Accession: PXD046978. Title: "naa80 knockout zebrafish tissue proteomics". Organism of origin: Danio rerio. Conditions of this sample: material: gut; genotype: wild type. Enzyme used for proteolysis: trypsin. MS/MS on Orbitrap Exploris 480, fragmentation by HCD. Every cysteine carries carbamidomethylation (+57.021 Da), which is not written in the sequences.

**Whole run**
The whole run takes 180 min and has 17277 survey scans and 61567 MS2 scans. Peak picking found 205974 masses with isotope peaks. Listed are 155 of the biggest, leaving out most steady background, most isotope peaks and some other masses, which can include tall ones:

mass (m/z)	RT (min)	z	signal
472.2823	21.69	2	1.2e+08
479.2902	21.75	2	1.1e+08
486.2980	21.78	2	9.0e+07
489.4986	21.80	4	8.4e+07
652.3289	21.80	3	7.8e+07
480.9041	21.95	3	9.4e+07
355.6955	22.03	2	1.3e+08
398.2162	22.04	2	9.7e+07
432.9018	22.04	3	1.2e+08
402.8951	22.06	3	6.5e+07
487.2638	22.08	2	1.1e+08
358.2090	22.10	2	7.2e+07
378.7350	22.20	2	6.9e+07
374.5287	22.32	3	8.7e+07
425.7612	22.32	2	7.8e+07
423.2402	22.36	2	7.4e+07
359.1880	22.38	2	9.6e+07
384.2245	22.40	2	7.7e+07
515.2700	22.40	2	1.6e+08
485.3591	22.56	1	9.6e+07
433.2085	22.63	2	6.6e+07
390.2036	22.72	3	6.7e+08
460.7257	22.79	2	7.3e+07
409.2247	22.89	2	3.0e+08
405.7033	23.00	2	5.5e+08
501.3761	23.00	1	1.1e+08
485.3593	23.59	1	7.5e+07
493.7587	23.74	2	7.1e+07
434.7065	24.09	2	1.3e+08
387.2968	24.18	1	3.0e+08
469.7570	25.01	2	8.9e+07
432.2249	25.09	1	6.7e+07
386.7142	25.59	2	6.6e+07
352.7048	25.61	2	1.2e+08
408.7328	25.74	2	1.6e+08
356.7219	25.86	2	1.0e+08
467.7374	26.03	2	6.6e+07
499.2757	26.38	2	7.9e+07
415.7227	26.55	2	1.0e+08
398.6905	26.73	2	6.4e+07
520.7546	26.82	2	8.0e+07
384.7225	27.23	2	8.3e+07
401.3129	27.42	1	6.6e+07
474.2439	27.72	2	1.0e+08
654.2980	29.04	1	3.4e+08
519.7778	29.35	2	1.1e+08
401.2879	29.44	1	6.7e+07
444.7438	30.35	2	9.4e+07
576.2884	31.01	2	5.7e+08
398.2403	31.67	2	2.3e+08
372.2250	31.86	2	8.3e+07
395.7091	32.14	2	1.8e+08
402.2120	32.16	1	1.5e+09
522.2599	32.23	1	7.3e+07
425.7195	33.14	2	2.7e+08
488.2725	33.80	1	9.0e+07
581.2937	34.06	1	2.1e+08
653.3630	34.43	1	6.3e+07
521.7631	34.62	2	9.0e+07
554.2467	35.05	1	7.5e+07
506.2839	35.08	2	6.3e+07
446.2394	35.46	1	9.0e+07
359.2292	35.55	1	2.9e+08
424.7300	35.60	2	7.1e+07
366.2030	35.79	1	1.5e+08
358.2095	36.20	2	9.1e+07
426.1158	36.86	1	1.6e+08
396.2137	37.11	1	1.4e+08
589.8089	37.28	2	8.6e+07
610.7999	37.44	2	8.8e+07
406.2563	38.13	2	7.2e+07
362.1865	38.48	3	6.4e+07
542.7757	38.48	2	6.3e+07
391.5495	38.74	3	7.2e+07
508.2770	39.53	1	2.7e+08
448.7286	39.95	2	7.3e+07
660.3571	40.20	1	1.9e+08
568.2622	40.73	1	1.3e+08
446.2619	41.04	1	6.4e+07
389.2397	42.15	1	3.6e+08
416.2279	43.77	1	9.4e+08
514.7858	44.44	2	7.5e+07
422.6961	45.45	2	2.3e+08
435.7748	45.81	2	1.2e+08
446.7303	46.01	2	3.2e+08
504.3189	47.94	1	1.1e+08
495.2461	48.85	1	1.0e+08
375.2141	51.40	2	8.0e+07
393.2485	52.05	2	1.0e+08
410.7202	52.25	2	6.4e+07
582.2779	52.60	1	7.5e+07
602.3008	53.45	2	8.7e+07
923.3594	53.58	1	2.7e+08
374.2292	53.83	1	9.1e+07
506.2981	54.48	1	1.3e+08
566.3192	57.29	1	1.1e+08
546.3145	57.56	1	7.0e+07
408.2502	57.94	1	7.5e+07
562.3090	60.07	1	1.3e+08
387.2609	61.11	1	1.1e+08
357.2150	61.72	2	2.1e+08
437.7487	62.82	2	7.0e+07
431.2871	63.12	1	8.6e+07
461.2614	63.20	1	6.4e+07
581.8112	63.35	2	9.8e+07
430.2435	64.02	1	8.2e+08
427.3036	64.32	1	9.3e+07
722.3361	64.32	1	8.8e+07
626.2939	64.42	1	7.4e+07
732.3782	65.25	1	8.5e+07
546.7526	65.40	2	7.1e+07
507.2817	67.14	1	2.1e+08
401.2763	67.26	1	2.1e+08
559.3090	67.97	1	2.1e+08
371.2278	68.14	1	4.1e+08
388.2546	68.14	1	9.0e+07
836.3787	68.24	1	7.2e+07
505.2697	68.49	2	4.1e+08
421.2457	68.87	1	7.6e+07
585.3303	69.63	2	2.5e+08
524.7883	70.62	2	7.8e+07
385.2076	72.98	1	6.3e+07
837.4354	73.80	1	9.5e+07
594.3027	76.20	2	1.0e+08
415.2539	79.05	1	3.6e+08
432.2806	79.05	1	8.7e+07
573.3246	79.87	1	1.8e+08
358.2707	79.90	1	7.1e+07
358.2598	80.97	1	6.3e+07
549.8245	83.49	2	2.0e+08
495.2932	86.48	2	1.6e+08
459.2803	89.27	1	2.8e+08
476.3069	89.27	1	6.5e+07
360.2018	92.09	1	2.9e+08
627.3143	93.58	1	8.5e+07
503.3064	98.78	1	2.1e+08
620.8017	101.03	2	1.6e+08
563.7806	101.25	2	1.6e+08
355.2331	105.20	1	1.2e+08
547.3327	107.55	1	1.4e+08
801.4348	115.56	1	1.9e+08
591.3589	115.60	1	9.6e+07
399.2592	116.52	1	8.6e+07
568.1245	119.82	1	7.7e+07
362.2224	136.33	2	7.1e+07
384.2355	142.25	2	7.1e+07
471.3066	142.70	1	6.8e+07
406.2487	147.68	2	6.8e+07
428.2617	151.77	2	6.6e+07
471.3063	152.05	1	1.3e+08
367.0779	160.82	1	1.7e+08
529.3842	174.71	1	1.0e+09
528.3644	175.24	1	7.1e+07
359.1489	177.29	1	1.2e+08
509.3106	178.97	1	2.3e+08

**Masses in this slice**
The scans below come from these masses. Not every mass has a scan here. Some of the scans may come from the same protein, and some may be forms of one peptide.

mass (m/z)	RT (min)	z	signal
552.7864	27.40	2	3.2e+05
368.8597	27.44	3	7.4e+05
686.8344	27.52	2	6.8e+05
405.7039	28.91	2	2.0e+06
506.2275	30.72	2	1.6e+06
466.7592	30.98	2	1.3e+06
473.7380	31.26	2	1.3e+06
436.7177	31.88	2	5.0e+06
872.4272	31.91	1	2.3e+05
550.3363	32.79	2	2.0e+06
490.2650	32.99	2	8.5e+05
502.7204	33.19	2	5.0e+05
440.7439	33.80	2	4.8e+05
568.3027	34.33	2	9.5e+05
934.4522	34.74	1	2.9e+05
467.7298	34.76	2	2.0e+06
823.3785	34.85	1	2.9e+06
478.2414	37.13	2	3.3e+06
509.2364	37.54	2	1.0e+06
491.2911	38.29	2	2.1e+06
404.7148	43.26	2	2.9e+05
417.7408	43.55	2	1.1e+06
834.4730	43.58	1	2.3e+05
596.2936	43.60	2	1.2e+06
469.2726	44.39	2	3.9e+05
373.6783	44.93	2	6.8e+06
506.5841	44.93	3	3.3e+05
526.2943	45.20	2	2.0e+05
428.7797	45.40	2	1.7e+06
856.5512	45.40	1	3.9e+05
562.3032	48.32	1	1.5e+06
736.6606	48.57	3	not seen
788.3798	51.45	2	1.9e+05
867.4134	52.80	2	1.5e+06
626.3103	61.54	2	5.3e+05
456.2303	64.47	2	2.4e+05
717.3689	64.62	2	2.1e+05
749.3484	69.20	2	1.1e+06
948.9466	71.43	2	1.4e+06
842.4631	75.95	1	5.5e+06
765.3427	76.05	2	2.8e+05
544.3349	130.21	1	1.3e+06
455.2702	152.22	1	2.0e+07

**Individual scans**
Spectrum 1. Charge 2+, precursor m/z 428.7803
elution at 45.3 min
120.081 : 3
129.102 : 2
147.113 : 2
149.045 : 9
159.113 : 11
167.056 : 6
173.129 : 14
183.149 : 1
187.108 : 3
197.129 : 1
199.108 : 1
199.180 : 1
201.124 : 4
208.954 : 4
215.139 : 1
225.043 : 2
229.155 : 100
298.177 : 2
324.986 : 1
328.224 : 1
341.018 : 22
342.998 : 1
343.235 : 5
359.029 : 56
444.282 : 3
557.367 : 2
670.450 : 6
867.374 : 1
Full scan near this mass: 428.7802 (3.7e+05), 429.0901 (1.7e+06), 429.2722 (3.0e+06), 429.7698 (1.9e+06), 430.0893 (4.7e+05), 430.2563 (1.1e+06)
Matched peaks:
229.16 → y2-NH3
159.11 → a2
670.45 → y6
343.24 → y3
187.11 → b2
444.28 → y4
557.37 → y5
129.10 → y1-H2O
147.11 → y1
298.18 → internal-TPV
199.11 → internal-TP
197.13 → internal-PV
215.14 → internal-IT
328.22 → internal-IIT
Sequences that fit:
1. SVIITPVK (secure, 99%)

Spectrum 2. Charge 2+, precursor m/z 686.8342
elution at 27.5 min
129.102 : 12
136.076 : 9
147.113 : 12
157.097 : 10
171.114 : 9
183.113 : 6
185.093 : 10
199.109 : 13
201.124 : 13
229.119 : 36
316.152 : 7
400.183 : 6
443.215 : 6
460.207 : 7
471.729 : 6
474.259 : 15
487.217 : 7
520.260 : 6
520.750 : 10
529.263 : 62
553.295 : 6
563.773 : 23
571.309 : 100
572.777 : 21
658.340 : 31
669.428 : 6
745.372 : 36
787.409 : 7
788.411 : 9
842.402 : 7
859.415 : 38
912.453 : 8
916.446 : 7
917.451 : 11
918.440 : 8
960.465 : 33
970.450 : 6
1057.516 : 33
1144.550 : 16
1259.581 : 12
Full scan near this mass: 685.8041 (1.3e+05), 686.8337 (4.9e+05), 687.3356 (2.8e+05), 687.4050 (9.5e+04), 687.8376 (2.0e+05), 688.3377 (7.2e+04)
Matched peaks:
571.31 → y5
529.26 → y10++
859.42 → y8
745.37 → y7
229.12 → b2
1057.52 → y10
960.47 → y9
658.34 → y6
563.77 → y11-H2O++
572.78 → y11++
1144.55 → y11
474.26 → y4
199.11 → internal-PT
201.12 → a2
147.11 → y1
1259.58 → y12
129.10 → y1-H2O
157.10 → internal-SP-CO
520.75 → y10-NH3++
185.09 → internal-SP
171.11 → internal-PT-CO
487.22 → internal-PTNSS
316.15 → b3
520.26 → y10-H2O++
553.30 → y5-H2O
400.18 → internal-SPTN
471.73 → y9-H2O++
Sequences that fit:
1. LDSPTNSSPPTEK (secure, 99%)

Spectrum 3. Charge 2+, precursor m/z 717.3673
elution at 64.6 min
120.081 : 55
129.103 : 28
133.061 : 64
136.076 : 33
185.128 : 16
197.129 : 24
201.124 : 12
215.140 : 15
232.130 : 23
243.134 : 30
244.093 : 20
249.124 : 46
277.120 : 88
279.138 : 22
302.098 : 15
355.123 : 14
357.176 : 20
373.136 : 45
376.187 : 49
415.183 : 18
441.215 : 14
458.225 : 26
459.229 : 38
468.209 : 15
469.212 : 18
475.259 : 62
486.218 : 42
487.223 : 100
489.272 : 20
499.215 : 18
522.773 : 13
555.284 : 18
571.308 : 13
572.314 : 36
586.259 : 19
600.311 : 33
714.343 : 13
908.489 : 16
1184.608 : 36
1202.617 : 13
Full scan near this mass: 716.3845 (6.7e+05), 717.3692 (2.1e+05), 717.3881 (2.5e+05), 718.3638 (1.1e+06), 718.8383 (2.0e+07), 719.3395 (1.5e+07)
Matched peaks:
277.12 → b2
133.06 → y1
120.08 → imm. F
376.19 → b3
249.12 → a2
1184.61 → b11-H2O
232.13 → y2
489.27 → b4
499.22 → internal-PTDNA
1202.62 → b11
522.77 → b9++
Sequences that fit:
1. FEVLKPTDNASVN (secure, 99%)

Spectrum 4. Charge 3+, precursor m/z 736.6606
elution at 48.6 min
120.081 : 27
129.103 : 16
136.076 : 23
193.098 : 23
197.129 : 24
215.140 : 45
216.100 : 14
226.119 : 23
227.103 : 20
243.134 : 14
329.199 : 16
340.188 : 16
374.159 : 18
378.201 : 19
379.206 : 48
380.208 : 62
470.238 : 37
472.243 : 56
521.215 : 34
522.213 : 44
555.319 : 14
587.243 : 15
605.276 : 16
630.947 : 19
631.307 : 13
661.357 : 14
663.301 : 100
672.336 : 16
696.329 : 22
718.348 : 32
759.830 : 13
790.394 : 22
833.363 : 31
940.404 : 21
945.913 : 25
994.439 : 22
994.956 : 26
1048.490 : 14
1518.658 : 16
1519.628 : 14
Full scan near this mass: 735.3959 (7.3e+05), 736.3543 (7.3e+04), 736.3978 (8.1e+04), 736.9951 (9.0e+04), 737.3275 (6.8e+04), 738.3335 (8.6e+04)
Matched peaks:
663.30 → y16+++
833.36 → y13++
120.08 → imm. F
945.91 → y15++
193.10 → a2
136.08 → imm. Y
994.44 → y16++
790.39 → y6
630.95 → y15+++
1518.66 → y12
129.10 → y1-H2O
661.36 → y5
1048.49 → y8
759.83 → y12++
Sequences that fit:
1. GYPPQFPEEDEEEEEQKK (probable, 90%)

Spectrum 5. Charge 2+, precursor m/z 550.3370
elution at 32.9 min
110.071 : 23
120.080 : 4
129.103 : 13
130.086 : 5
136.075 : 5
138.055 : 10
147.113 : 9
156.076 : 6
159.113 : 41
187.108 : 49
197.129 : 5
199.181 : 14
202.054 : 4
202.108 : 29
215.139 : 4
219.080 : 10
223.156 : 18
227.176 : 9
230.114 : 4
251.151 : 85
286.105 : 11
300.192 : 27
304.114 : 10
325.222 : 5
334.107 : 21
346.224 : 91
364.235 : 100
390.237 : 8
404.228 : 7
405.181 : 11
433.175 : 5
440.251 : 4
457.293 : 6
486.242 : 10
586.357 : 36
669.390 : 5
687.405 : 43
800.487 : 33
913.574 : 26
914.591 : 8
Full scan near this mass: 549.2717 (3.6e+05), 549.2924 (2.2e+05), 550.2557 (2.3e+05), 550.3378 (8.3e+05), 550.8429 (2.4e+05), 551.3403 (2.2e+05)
Relative to scan 1, the neutral mass is about 243.11 Da heavier. Recurring here: scan 1's b2 and y1. Moved by the same mass: scan 1's y3 to 586.36 (y5 here), y4 to 687.41 (y6 here), y5 to 800.49 (y7 here), y6 to 913.57 (y8 here).
Matched peaks:
187.11 → b2
687.41 → y6
159.11 → a2
586.36 → y5
800.49 → y7
300.19 → b3
913.57 → y8
129.10 → y1-H2O
147.11 → y1
390.24 → y3
457.29 → y8++
130.09 → y1-NH3
669.39 → y6-H2O
325.22 → internal-PVK
440.25 → internal-PVKD
Sequences that fit:
1. SVIITPVKDK (probable, 90%)

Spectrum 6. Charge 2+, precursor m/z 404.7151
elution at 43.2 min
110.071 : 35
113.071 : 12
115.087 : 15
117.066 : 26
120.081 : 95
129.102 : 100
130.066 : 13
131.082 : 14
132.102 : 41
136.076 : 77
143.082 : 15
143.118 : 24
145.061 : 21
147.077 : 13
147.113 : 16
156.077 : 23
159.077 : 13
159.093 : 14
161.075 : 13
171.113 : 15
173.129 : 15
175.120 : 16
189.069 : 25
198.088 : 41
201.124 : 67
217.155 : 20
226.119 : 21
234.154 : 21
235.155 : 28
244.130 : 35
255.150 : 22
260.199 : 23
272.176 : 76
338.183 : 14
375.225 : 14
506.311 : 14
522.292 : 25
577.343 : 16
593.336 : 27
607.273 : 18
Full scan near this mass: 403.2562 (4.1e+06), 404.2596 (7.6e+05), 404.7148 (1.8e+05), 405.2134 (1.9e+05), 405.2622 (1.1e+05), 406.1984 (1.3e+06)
Matched peaks:
120.08 → imm. F
132.10 → y1
198.09 → b3-H2O
593.34 → y5
117.07 → a2
522.29 → y4
260.20 → y2
145.06 → b2
375.23 → y3
Sequences that fit:
1. GSAAFDKL (secure, 99%)

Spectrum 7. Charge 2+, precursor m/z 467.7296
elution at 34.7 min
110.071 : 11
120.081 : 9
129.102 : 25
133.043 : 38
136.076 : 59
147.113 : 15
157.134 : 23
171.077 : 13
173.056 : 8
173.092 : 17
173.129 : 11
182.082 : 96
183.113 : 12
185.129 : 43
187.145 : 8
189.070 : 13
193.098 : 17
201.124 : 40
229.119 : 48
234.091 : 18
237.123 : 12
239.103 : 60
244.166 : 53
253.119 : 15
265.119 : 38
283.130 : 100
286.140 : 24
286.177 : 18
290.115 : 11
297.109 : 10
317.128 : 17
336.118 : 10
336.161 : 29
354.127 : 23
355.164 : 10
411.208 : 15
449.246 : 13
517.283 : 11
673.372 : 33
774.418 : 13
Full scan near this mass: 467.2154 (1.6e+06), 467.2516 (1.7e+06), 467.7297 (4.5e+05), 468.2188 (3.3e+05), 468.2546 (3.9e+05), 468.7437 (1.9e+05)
Matched peaks:
244.17 → y2
133.04 → a1
673.37 → y6
129.10 → y1-H2O
234.09 → a2
147.11 → y1
774.42 → y7
517.28 → y4
Sequences that fit:
1. CTGVCIPK (secure, 99%)

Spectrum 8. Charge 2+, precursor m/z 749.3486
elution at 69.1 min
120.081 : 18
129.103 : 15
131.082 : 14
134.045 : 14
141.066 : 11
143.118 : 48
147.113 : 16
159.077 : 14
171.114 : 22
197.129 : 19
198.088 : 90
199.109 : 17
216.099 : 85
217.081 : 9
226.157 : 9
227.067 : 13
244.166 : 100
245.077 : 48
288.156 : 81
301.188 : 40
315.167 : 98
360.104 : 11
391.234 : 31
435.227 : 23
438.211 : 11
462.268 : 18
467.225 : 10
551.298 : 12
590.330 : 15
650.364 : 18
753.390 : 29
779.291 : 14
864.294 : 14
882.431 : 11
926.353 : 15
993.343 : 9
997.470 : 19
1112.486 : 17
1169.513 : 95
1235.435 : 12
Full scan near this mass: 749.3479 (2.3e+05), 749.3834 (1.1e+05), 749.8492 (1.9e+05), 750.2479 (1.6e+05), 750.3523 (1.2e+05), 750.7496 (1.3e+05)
Matched peaks:
244.17 → y2
315.17 → internal-SGLG
1169.51 → y10
198.09 → b3-H2O
216.10 → b3
143.12 → internal-GL-CO
245.08 → internal-DE
391.23 → y3
753.39 → y6
171.11 → internal-GL
997.47 → y8
462.27 → y4
120.08 → imm. F
1112.49 → y9
147.11 → y1
129.10 → y1-H2O
590.33 → y5
131.08 → a2
159.08 → b2
227.07 → internal-DE-H2O
141.07 → b2-H2O
360.10 → internal-DDE
882.43 → y7
226.16 → y2-H2O
217.08 → internal-DE-CO
Sequences that fit:
1. ASGLGDDEYQAFPK (secure, 99%)

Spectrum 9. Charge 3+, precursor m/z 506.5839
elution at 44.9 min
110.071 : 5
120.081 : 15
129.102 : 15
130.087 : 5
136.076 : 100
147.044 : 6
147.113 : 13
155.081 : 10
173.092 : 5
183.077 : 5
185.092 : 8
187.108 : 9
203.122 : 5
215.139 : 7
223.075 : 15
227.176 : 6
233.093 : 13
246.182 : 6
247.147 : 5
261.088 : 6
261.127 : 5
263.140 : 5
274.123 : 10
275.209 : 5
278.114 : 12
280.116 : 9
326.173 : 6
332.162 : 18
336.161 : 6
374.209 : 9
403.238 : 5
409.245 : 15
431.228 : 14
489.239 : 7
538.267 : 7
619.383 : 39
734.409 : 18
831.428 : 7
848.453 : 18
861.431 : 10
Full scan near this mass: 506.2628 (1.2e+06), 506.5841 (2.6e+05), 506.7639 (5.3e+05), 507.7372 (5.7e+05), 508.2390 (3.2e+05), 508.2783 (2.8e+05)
Matched peaks:
129.10 → y1-H2O
147.11 → y1
861.43 → y7
187.11 → y3-NH3++
538.27 → y9++
183.08 → b2-H2O
130.09 → y1-NH3
173.09 → a2
275.21 → y2
Sequences that fit:
1. EAELDVNDELDKK (probable, 90%)

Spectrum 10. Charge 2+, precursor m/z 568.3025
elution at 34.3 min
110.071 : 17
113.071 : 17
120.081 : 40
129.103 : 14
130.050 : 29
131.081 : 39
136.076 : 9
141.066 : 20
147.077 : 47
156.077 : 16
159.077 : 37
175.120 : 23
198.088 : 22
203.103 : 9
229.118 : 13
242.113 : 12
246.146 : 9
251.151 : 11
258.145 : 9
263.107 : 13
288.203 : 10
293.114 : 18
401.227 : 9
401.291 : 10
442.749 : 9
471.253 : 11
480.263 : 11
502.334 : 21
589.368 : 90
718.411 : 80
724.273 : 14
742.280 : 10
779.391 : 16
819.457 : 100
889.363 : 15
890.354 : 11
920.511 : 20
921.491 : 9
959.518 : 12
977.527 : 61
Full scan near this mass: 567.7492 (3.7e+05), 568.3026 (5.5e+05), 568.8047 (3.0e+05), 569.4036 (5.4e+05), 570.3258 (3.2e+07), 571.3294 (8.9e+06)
Matched peaks:
819.46 → y7
589.37 → y5
718.41 → y6
977.53 → y9
131.08 → a2
159.08 → b2
175.12 → y1
198.09 → b3-H2O
502.33 → y4
141.07 → b2-H2O
920.51 → y8
959.52 → y9-H2O
480.26 → y9-H2O++
401.29 → y3
288.20 → y2
203.10 → internal-TT
401.23 → y7-H2O++
Sequences that fit:
1. GTGTTESTLIR (secure, 99%)

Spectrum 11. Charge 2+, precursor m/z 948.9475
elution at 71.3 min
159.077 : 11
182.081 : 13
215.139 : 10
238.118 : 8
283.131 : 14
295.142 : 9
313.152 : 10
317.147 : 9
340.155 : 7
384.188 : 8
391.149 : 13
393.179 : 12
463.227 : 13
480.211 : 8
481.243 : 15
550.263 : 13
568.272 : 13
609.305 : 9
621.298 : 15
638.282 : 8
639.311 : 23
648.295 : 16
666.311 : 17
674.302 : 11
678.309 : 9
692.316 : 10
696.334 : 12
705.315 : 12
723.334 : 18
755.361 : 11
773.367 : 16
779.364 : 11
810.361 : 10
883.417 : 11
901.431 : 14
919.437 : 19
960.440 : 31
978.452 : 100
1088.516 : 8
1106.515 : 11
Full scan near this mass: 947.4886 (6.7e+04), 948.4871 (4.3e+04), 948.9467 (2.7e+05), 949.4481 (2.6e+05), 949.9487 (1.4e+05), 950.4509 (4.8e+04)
Matched peaks:
978.45 → y11
960.44 → y11-H2O
919.44 → b10
723.33 → y8
666.31 → y7
648.30 → y7-H2O
773.37 → b8-H2O
481.24 → internal-PASGPA
901.43 → b10-H2O
283.13 → y2
182.08 → y1
391.15 → internal-TSSD
705.32 → y8-H2O
393.18 → y4-H2O
159.08 → internal-AS
674.30 → b7-H2O
1106.52 → y13
215.14 → b2
692.32 → b7
810.36 → y9
313.15 → internal-PASG
317.15 → internal-SAGT
480.21 → y5-H2O
384.19 → internal-PASAG
1088.52 → y13-H2O
340.16 → y3
Sequences that fit:
1. LTSSDTSVGAPASGPASAGTY (secure, 99%)

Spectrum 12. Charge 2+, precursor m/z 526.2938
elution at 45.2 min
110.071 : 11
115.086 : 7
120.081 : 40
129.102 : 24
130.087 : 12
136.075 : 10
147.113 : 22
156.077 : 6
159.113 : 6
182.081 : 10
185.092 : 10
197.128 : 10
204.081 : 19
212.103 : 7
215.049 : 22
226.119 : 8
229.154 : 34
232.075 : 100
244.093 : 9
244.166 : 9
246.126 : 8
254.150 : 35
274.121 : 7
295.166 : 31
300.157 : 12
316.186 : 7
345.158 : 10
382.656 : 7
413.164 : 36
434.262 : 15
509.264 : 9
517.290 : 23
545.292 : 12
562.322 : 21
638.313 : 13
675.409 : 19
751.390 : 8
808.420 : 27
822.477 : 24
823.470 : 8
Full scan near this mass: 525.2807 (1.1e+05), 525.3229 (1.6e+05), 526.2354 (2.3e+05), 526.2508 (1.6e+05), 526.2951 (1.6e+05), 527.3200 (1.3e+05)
Matched peaks:
120.08 → imm. F
129.10 → y1-H2O
822.48 → y7
517.29 → precursor-H2O++
147.11 → y1
562.32 → y5
675.41 → y6
434.26 → y4
130.09 → y1-NH3
545.29 → y5-NH3
212.10 → b2-H2O
Sequences that fit:
1. QTFIQSSIK (secure, 99%)

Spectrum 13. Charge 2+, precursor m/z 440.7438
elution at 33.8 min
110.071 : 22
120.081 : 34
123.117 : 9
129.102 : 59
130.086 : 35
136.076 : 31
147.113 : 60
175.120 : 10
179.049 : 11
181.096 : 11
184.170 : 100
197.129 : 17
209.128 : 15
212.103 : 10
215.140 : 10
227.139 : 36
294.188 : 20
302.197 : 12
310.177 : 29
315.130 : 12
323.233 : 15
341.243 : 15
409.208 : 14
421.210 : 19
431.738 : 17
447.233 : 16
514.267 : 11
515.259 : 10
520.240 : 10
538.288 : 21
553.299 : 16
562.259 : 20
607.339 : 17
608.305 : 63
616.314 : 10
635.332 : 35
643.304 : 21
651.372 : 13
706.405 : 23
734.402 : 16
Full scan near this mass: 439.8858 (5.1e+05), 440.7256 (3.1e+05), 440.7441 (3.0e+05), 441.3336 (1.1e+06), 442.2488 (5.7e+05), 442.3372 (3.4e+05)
Matched peaks:
147.11 → y1
129.10 → y1-H2O
130.09 → y1-NH3
136.08 → imm. Y
310.18 → y2
538.29 → y4
421.21 → y3-H2O
431.74 → precursor-H2O++
553.30 → b5-H2O
734.40 → y6-H2O
651.37 → y5
212.10 → b2-H2O
Sequences that fit:
1. QTLVEYK (secure, 98%)

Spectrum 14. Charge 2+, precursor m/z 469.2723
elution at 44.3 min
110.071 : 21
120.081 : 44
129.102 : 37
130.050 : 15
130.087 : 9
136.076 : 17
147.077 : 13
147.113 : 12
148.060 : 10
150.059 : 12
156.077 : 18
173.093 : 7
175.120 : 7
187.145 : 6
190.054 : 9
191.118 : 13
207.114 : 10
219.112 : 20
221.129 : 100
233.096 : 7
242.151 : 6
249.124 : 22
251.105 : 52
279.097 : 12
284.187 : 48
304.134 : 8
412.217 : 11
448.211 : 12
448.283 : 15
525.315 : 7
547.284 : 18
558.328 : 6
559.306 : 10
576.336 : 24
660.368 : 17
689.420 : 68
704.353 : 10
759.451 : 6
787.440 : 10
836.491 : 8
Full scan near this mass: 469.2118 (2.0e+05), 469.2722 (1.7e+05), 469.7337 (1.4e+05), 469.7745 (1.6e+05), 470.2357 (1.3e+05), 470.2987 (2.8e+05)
Matched peaks:
221.13 → a2
689.42 → y6
120.08 → imm. F
129.10 → y1-H2O
576.34 → y5
249.12 → b2
448.28 → y4
147.11 → y1
559.31 → y5-NH3
130.09 → y1-NH3
836.49 → y7
558.33 → y5-H2O
242.15 → internal-IQ
Sequences that fit:
1. TFIQSTIK (secure, 99%)

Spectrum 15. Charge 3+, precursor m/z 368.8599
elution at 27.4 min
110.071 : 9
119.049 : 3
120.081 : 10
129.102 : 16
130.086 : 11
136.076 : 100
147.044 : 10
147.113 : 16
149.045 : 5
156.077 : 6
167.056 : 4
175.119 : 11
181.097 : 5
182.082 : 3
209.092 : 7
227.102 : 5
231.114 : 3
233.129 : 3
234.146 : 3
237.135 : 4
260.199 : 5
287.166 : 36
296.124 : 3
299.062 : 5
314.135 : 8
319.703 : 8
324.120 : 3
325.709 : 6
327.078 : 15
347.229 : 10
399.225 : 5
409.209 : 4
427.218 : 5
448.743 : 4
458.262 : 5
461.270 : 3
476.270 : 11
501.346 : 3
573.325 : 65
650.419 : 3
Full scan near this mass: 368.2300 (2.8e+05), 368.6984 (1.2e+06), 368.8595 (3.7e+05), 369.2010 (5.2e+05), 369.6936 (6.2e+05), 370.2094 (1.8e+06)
Matched peaks:
129.10 → y1-H2O
147.11 → y1
130.09 → y1-NH3
110.07 → imm. H
209.09 → b2
325.71 → y5++
181.10 → a2
260.20 → y2
448.74 → y7++
296.12 → a3
324.12 → b3
650.42 → y5
Sequences that fit:
1. [Gln->pyro-Glu]-QPDMHRPIK (secure, 99%)

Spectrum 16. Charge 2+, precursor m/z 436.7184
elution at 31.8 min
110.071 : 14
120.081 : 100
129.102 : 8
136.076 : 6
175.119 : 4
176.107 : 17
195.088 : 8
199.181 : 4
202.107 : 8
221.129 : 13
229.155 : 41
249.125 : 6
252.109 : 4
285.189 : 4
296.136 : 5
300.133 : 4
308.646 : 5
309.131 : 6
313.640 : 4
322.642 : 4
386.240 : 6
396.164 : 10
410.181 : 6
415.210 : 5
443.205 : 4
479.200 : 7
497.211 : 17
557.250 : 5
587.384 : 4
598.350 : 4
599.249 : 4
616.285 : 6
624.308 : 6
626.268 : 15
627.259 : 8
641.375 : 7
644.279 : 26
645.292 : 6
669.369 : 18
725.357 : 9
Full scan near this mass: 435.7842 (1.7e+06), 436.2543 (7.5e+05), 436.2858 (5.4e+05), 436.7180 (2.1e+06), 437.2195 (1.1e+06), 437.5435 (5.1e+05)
Matched peaks:
120.08 → imm. F
229.16 → y2
644.28 → b6
626.27 → b6-H2O
110.07 → imm. H
221.13 → a2
396.16 → internal-GHNS
725.36 → y7
627.26 → b6-NH3
195.09 → internal-GH
410.18 → internal-TGHN
309.13 → internal-GHN
624.31 → y6
249.13 → b2
616.29 → a6
557.25 → b5
296.14 → internal-TGH
415.21 → a4
443.21 → b4
322.64 → b6++
313.64 → b6-H2O++
252.11 → internal-HN
Sequences that fit:
1. FTGHNSPL (secure, 98%)

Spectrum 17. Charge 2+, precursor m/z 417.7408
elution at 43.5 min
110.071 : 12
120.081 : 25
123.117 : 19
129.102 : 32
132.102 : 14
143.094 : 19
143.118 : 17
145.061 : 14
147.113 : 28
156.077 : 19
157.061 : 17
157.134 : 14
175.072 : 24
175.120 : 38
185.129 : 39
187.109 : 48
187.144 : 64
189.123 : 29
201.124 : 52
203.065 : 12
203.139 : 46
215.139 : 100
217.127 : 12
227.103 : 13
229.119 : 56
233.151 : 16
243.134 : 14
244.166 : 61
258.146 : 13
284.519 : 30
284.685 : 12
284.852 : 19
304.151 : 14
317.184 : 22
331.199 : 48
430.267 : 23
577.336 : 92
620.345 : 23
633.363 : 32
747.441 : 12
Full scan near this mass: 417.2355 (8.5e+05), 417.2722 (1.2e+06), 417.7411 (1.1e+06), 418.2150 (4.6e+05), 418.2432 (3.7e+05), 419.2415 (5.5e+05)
Matched peaks:
577.34 → y5
244.17 → y2
331.20 → y3
129.10 → y1-H2O
147.11 → y1
120.08 → imm. F
430.27 → y4
145.06 → b2
258.15 → b3
747.44 → y7
Sequences that fit:
1. SGIFVSPK (secure, 99%)

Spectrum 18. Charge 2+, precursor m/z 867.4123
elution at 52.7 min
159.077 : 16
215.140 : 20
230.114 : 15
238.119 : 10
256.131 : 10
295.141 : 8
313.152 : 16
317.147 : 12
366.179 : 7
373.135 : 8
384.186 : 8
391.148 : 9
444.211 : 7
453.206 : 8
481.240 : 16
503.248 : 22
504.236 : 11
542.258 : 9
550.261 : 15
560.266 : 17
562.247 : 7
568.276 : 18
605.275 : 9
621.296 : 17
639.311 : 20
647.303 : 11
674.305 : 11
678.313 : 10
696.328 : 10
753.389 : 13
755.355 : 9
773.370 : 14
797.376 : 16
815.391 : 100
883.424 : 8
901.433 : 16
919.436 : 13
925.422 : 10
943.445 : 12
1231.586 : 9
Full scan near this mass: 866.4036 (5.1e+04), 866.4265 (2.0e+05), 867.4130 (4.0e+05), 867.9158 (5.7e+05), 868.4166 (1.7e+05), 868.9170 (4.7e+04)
Relative to scan 11, this peptide measures about 163.07 Da lighter. The peaks in common include scan 11's b2 and b10. Shifted by that mass: that scan's y7 to 503.25 (y6 here), y8 to 560.27 (y7 here), y9 to 647.30 (y8 here), y11 to 815.39 (y10 here), y13 to 943.45 (y12 here).
Matched peaks:
815.39 → y10
503.25 → y6
215.14 → b2
560.27 → y7
313.15 → internal-PASG
481.24 → internal-PASGPA
159.08 → y2-H2O
901.43 → b10-H2O
797.38 → y10-H2O
230.11 → y3-H2O
773.37 → b8-H2O
919.44 → b10
943.45 → y12
317.15 → y4-H2O
674.31 → b7-H2O
647.30 → y8
504.24 → b5
238.12 → internal-PAS-H2O
256.13 → internal-PAS
925.42 → y12-H2O
391.15 → internal-TSSD
542.26 → y7-H2O
605.28 → b6
1231.59 → b14
384.19 → internal-PASAG
Sequences that fit:
1. LTSSDTSVGAPASGPASAGT (probable, 90%)

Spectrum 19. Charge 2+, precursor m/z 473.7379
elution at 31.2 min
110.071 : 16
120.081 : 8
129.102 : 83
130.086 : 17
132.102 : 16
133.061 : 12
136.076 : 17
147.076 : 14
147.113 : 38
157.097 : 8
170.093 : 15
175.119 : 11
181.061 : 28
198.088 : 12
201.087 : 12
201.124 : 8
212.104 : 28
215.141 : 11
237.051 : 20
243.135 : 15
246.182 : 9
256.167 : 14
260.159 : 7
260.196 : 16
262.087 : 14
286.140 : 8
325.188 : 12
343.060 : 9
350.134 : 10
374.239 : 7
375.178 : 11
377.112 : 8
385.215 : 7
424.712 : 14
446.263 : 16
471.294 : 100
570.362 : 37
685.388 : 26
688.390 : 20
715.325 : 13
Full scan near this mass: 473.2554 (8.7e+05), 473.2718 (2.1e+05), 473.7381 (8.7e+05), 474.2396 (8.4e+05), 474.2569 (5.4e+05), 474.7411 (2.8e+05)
Matched peaks:
471.29 → y4
129.10 → y1-H2O
147.11 → y1
570.36 → y5
685.39 → y6
130.09 → y1-NH3
260.20 → y2
262.09 → b2
325.19 → internal-PNI
198.09 → b2-CH4SO
377.11 → b3
374.24 → y3
Sequences that fit:
1. NM[Oxidation]DVPNIK (secure, 99%)

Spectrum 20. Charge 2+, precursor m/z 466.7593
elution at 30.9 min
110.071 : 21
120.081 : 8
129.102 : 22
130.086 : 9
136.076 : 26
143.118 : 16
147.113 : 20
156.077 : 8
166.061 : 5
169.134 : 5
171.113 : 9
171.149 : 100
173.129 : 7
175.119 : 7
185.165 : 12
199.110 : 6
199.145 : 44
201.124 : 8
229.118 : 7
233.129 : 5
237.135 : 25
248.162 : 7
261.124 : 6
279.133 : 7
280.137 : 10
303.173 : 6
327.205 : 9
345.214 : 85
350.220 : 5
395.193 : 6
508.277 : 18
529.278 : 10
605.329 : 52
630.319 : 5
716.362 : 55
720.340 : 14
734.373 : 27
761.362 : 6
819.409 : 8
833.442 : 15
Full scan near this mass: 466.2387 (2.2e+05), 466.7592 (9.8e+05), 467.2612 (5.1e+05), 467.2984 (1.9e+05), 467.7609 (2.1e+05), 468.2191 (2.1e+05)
Matched peaks:
171.15 → a2
345.21 → y3
716.36 → y6-H2O
605.33 → y5
199.15 → b2
734.37 → y6
136.08 → imm. Y
129.10 → y1-H2O
147.11 → y1
508.28 → y4
833.44 → y7
171.11 → internal-PT-CO
327.21 → y3-H2O
130.09 → y1-NH3
201.12 → internal-VE-CO
248.16 → y2
229.12 → internal-VE
261.12 → internal-PY
199.11 → internal-PT
233.13 → internal-PY-CO
Sequences that fit:
1. VVEPYPTK (secure, 99%)

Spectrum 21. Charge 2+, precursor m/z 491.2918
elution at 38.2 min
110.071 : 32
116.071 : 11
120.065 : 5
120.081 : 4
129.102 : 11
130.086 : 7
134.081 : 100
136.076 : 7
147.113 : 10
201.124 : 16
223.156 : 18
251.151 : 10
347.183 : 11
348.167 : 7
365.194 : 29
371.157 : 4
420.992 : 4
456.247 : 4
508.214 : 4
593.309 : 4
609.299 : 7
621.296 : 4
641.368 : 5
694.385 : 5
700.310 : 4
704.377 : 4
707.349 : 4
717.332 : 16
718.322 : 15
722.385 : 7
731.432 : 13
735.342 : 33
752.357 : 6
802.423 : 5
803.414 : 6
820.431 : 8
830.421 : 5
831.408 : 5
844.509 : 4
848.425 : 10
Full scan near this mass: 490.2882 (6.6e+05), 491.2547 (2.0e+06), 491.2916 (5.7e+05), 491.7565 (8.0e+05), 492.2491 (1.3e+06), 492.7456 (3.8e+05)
Matched peaks:
110.07 → imm. H
223.16 → a2
731.43 → y7
129.10 → y1-H2O
251.15 → b2
147.11 → y1
722.39 → b7
130.09 → y1-NH3
609.30 → b6
694.39 → a7
844.51 → y8
704.38 → b7-H2O
Sequences that fit:
1. HIVGDSLIK (uncertain, 50%)
2. HLVGDSLIK (uncertain, 50%)

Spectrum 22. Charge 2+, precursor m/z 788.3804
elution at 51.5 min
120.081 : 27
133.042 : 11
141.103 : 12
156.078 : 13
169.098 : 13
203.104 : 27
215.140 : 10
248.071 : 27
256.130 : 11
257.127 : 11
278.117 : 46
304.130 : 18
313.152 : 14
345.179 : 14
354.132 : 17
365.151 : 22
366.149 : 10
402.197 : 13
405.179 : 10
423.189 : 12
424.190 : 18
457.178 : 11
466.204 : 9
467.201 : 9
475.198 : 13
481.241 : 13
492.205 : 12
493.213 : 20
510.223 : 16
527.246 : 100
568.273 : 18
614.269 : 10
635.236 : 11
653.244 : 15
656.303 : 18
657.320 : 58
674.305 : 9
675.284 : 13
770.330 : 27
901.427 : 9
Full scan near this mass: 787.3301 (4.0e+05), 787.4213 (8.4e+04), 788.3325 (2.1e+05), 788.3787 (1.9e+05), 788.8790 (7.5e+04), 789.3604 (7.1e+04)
Compared with scan 18, the neutral mass is about 158.06 Da lighter. The peaks in common include that scan's b2. Shifted by that mass: scan 18's y6 to 345.18 (y4 here), y7 to 402.20 (y5 here), y10 to 657.32 (y8 here).
Matched peaks:
657.32 → y8
345.18 → y4
402.20 → y5
215.14 → b2
901.43 → b10-H2O
674.31 → b7-H2O
Sequences that fit:
1. LTSSDTSVGAPASGPASA (uncertain, 60%)

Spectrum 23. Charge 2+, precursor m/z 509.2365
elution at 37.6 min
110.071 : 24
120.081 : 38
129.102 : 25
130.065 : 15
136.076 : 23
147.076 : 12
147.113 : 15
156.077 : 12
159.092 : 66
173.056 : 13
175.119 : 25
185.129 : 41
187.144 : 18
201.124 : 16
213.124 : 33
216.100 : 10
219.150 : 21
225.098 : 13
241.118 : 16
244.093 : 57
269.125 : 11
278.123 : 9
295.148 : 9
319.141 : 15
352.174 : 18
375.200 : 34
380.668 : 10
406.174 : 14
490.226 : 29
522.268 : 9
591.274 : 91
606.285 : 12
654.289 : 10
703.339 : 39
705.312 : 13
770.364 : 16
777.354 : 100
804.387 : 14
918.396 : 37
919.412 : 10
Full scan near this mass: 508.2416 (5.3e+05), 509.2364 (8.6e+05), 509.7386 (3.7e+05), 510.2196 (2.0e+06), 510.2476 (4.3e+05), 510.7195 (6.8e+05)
Matched peaks:
244.09 → b3
703.34 → y6
110.07 → imm. H
136.08 → imm. Y
352.17 → y6++
319.14 → y2
406.17 → y3
173.06 → b2
606.29 → y5
216.10 → a3
522.27 → internal-PSISH
Sequences that fit:
1. GDAAPSISHY (secure, 99%)

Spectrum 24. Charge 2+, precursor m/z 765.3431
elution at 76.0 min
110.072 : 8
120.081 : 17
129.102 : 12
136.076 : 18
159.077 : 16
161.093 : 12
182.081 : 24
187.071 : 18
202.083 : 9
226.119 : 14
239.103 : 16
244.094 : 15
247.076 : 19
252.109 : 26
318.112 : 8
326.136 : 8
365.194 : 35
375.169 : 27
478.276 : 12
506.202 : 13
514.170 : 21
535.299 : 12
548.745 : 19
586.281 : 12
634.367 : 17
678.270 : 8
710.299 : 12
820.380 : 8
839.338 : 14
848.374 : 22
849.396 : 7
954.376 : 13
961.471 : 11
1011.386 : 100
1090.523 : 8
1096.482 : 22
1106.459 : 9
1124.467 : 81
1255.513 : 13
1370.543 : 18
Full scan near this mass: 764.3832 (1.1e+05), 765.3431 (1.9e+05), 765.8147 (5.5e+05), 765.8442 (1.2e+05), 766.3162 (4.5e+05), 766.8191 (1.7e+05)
Matched peaks:
182.08 → y1
848.37 → b8
136.08 → imm. Y
120.08 → imm. F
239.10 → y2
961.47 → b9
326.14 → y3
1090.52 → b10
820.38 → a8
678.27 → b6
Sequences that fit:
1. FDKDGDGLIENSGY (secure, 99%)

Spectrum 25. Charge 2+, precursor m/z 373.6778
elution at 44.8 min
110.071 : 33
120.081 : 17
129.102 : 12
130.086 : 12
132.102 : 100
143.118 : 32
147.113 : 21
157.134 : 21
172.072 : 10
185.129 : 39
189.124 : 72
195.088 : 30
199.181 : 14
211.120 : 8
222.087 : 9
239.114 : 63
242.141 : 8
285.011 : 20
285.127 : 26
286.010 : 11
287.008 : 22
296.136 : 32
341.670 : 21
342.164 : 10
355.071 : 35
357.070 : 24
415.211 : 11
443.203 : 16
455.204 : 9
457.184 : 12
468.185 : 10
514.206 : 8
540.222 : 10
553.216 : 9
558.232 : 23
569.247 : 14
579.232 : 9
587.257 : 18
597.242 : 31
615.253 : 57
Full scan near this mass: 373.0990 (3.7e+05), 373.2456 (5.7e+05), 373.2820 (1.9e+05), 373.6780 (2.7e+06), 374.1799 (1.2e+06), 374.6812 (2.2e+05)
Matched peaks:
132.10 → y1
189.12 → y2
239.11 → b2
615.25 → b6
110.07 → imm. H
296.14 → b3
597.24 → b6-H2O
195.09 → internal-HG
558.23 → b5
587.26 → a6
120.08 → imm. F
443.20 → b4
457.18 → internal-HGFD
415.21 → a4
540.22 → b5-H2O
211.12 → a2
Sequences that fit:
1. THGFDGL (probable, 95%)

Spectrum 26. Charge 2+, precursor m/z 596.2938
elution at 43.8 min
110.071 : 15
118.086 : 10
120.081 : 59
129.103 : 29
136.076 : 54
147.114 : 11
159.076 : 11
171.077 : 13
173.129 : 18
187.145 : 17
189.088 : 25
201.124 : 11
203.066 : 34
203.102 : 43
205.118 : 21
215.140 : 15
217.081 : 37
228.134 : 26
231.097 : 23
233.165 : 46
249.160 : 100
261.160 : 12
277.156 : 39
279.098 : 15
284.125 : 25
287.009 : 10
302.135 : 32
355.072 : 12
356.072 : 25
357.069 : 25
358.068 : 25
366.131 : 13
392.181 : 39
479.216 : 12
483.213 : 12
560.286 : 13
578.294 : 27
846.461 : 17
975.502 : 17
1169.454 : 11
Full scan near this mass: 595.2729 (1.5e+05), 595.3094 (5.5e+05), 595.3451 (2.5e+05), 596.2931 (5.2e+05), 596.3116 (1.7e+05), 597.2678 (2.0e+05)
Matched peaks:
217.08 → b2
129.10 → y1-H2O
189.09 → a2
975.50 → y9
846.46 → y8
147.11 → y1
Sequences that fit:
1. TDESAEGIELK (probable, 90%)

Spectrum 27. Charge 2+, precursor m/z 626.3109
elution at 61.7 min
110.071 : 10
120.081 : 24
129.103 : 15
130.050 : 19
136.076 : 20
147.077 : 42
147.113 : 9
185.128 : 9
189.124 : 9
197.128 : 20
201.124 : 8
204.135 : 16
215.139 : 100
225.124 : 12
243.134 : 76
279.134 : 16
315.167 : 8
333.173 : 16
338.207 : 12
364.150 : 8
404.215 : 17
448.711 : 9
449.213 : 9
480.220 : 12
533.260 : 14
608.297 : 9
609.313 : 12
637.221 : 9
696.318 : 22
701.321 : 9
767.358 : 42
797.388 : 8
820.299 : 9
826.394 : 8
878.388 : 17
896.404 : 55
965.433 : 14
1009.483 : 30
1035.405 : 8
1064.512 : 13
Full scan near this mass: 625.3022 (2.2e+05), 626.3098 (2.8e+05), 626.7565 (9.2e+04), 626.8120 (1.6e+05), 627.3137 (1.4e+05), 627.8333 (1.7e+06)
Matched peaks:
215.14 → a2
243.13 → b2
896.40 → y8
767.36 → y7
1009.48 → y9
696.32 → y6
136.08 → imm. Y
404.22 → y4
878.39 → y8-H2O
333.17 → y3
204.14 → y2
129.10 → y1-H2O
533.26 → y5
338.21 → b3-H2O
225.12 → b2-H2O
449.21 → y8++ iso1
448.71 → y8++
147.11 → y1
364.15 → internal-EAY
315.17 → y3-H2O
Sequences that fit:
1. ELLEAYEAEGK (secure, 99%)

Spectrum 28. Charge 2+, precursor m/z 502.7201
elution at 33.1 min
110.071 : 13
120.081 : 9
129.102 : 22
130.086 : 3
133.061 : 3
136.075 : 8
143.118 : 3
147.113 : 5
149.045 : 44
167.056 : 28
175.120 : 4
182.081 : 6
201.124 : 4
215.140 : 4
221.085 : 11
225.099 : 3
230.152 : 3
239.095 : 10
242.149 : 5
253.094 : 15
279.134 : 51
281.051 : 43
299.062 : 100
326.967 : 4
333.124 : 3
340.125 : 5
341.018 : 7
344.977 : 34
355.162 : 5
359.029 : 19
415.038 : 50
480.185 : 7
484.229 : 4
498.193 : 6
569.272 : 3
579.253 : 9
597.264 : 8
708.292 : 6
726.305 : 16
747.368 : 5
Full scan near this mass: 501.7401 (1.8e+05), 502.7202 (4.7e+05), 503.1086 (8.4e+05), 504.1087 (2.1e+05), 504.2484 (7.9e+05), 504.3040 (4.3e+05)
Matched peaks:
279.13 → y2
726.31 → b7
253.09 → b2
110.07 → imm. H
579.25 → b6-H2O
597.26 → b6
136.08 → imm. Y
480.19 → b5-H2O
498.19 → b5
708.29 → b7-H2O
182.08 → y1
340.13 → b3
569.27 → a6
225.10 → a2
Sequences that fit:
1. DHSGTVEPY (secure, 99%)

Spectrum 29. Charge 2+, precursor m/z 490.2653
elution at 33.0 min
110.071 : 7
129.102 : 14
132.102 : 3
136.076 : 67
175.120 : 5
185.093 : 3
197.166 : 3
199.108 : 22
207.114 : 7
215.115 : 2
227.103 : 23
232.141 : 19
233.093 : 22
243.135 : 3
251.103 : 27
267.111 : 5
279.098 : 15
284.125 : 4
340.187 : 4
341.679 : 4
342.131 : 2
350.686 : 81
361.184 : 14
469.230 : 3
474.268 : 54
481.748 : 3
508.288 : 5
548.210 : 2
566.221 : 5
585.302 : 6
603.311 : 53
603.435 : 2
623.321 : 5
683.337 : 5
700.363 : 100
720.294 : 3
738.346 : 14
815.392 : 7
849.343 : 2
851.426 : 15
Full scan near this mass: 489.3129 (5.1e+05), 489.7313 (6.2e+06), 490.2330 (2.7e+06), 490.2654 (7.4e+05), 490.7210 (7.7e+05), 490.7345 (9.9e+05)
Matched peaks:
474.27 → y4
603.31 → y5
232.14 → y2
851.43 → y7
585.30 → y5-H2O
175.12 → y1
481.75 → precursor-NH3++
215.12 → y2-NH3
Sequences that fit:
1. KTFEELGR (secure, 98%)

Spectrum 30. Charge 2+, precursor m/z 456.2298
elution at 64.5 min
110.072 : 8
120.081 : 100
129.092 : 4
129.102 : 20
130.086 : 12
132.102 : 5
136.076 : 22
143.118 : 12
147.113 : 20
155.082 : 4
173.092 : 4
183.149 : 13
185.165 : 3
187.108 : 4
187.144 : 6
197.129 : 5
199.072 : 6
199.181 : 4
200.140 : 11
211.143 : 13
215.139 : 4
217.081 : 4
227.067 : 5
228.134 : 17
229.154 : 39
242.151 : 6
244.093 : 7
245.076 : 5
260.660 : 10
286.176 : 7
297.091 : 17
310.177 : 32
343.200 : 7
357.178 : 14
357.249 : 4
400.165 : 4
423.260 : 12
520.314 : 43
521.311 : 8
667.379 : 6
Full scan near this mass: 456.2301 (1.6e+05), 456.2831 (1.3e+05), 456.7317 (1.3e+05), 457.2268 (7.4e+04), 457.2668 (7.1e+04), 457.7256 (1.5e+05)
Matched peaks:
120.08 → imm. F
520.31 → y4
310.18 → y2
136.08 → imm. Y
129.10 → y1-H2O
147.11 → y1
211.14 → internal-PL
183.15 → internal-PL-CO
130.09 → y1-NH3
423.26 → y3
260.66 → y4++
667.38 → y5
245.08 → b2
227.07 → b2-H2O
217.08 → a2
Sequences that fit:
1. EDFPLYK (secure, 99%)

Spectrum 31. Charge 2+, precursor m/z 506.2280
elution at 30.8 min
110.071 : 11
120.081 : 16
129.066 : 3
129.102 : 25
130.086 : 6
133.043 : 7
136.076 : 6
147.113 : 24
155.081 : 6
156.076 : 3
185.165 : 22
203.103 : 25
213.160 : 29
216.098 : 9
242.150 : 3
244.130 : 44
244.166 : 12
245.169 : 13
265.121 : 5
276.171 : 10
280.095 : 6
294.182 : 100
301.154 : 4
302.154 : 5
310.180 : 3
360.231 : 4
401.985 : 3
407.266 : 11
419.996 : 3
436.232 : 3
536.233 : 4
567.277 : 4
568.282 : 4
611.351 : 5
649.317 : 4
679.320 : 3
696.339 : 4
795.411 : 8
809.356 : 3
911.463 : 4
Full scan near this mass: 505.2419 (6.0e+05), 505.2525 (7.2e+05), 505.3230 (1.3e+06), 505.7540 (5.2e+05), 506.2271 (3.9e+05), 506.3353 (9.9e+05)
Matched peaks:
203.10 → y2
133.04 → imm. C(cam)
136.08 → imm. Y
649.32 → b5
536.23 → b4
809.36 → b6
Sequences that fit:
1. KYEDICPS (uncertain, 60%)

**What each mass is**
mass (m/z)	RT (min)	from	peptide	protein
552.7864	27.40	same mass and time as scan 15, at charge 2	[Gln->pyro-Glu]-QPDMHRPIK	slc7a8a
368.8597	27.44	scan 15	[Gln->pyro-Glu]-QPDMHRPIK	slc7a8a
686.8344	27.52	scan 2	LDSPTNSSPPTEK	gba2
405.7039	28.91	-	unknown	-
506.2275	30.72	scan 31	KYEDICPS (uncertain)	eif5a, if the peptide is right
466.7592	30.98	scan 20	VVEPYPTK	lars1b
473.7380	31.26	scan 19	NM[Oxidation]DVPNIK	eif5a
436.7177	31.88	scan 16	FTGHNSPL	chia.2
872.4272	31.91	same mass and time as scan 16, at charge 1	FTGHNSPL	chia.2
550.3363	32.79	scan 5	SVIITPVKDK	bco2a
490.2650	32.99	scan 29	KTFEELGR	bco2a
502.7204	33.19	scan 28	DHSGTVEPY	gca
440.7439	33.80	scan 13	QTLVEYK	anxa3b
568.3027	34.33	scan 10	GTGTTESTLIR	anxa3b
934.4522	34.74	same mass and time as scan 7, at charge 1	CTGVCIPK	ctsbb
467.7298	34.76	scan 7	CTGVCIPK	ctsbb
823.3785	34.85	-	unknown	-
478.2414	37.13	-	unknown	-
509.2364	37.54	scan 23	GDAAPSISHY	gba2
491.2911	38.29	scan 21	HIVGDSLIK (I or L uncertain)	bco2a
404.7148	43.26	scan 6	GSAAFDKL	gba2
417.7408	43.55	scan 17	SGIFVSPK	slc7a8a
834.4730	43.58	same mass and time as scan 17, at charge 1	SGIFVSPK	slc7a8a
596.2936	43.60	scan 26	TDESAEGIELK	slc7a8a
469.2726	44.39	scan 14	TFIQSTIK	a variant or close relative of chia.2
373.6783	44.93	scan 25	THGFDGL	a variant or close relative of chia.2
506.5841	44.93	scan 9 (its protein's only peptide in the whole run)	EAELDVNDELDKK	pafah1b1b (rests on one peptide)
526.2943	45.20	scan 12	QTFIQSSIK	chia.2
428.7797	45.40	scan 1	SVIITPVK	bco2a
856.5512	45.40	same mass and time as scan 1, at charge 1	SVIITPVK	bco2a
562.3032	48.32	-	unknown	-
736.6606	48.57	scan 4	GYPPQFPEEDEEEEEQKK	lars1b
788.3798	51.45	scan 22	LTSSDTSVGAPASGPASA (uncertain)	chia.2, if the peptide is right
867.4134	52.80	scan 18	LTSSDTSVGAPASGPASAGT	chia.2
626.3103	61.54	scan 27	ELLEAYEAEGK	chia.2
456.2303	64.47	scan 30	EDFPLYK	ctsbb
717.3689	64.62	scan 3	FEVLKPTDNASVN	bco2a
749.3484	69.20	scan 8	ASGLGDDEYQAFPK	gba2
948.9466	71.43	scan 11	LTSSDTSVGAPASGPASAGTY	chia.2
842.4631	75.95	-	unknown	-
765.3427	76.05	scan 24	FDKDGDGLIENSGY	gba2
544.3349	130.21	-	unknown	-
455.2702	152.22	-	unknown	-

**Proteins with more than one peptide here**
- Scans 1, 3, 5, 21 and 29: 5 peptides of Carotenoid-cleaving dioxygenase, mitochondrial (bco2a, F1QU45). These scans cover residues 161-173, 480-488, 527-536 and 546-553 of its 572 residues.
- Scans 2, 6, 8, 23 and 24: 5 peptides of Non-lysosomal glucosylceramidase (gba2, E7F5W0). These scans cover residues 316-328, 382-391, 606-619, 670-677 and 710-723 of its 851 residues.
- Scans 4 and 20: 2 peptides of Leucine--tRNA ligase, cytoplasmic (lars1b, A0AC58IBG7). These scans cover residues 113-130 and 272-279 of its 1176 residues.
- Scans 7 and 30: 2 peptides of Cathepsin B (ctsbb, A4FUN3). These scans cover residues 201-208 and 251-257 of its 326 residues.
- Scans 10 and 13: 2 peptides of Annexin (anxa3b, A8E5E5). These scans cover residues 227-233 and 280-290 of its 340 residues.
- Scans 11, 12, 14, 16, 18, 25 and 27: 7 peptides of chitinase (chia.2, Q6P006) or of its close relatives. Scan 22 may belong here too.
- Scans 15, 17 and 26: 3 peptides of Large neutral amino acids transporter small subunit 2 (slc7a8a, E7EXU6). These scans cover residues 55-62, 412-420 and 502-512 of its 531 residues.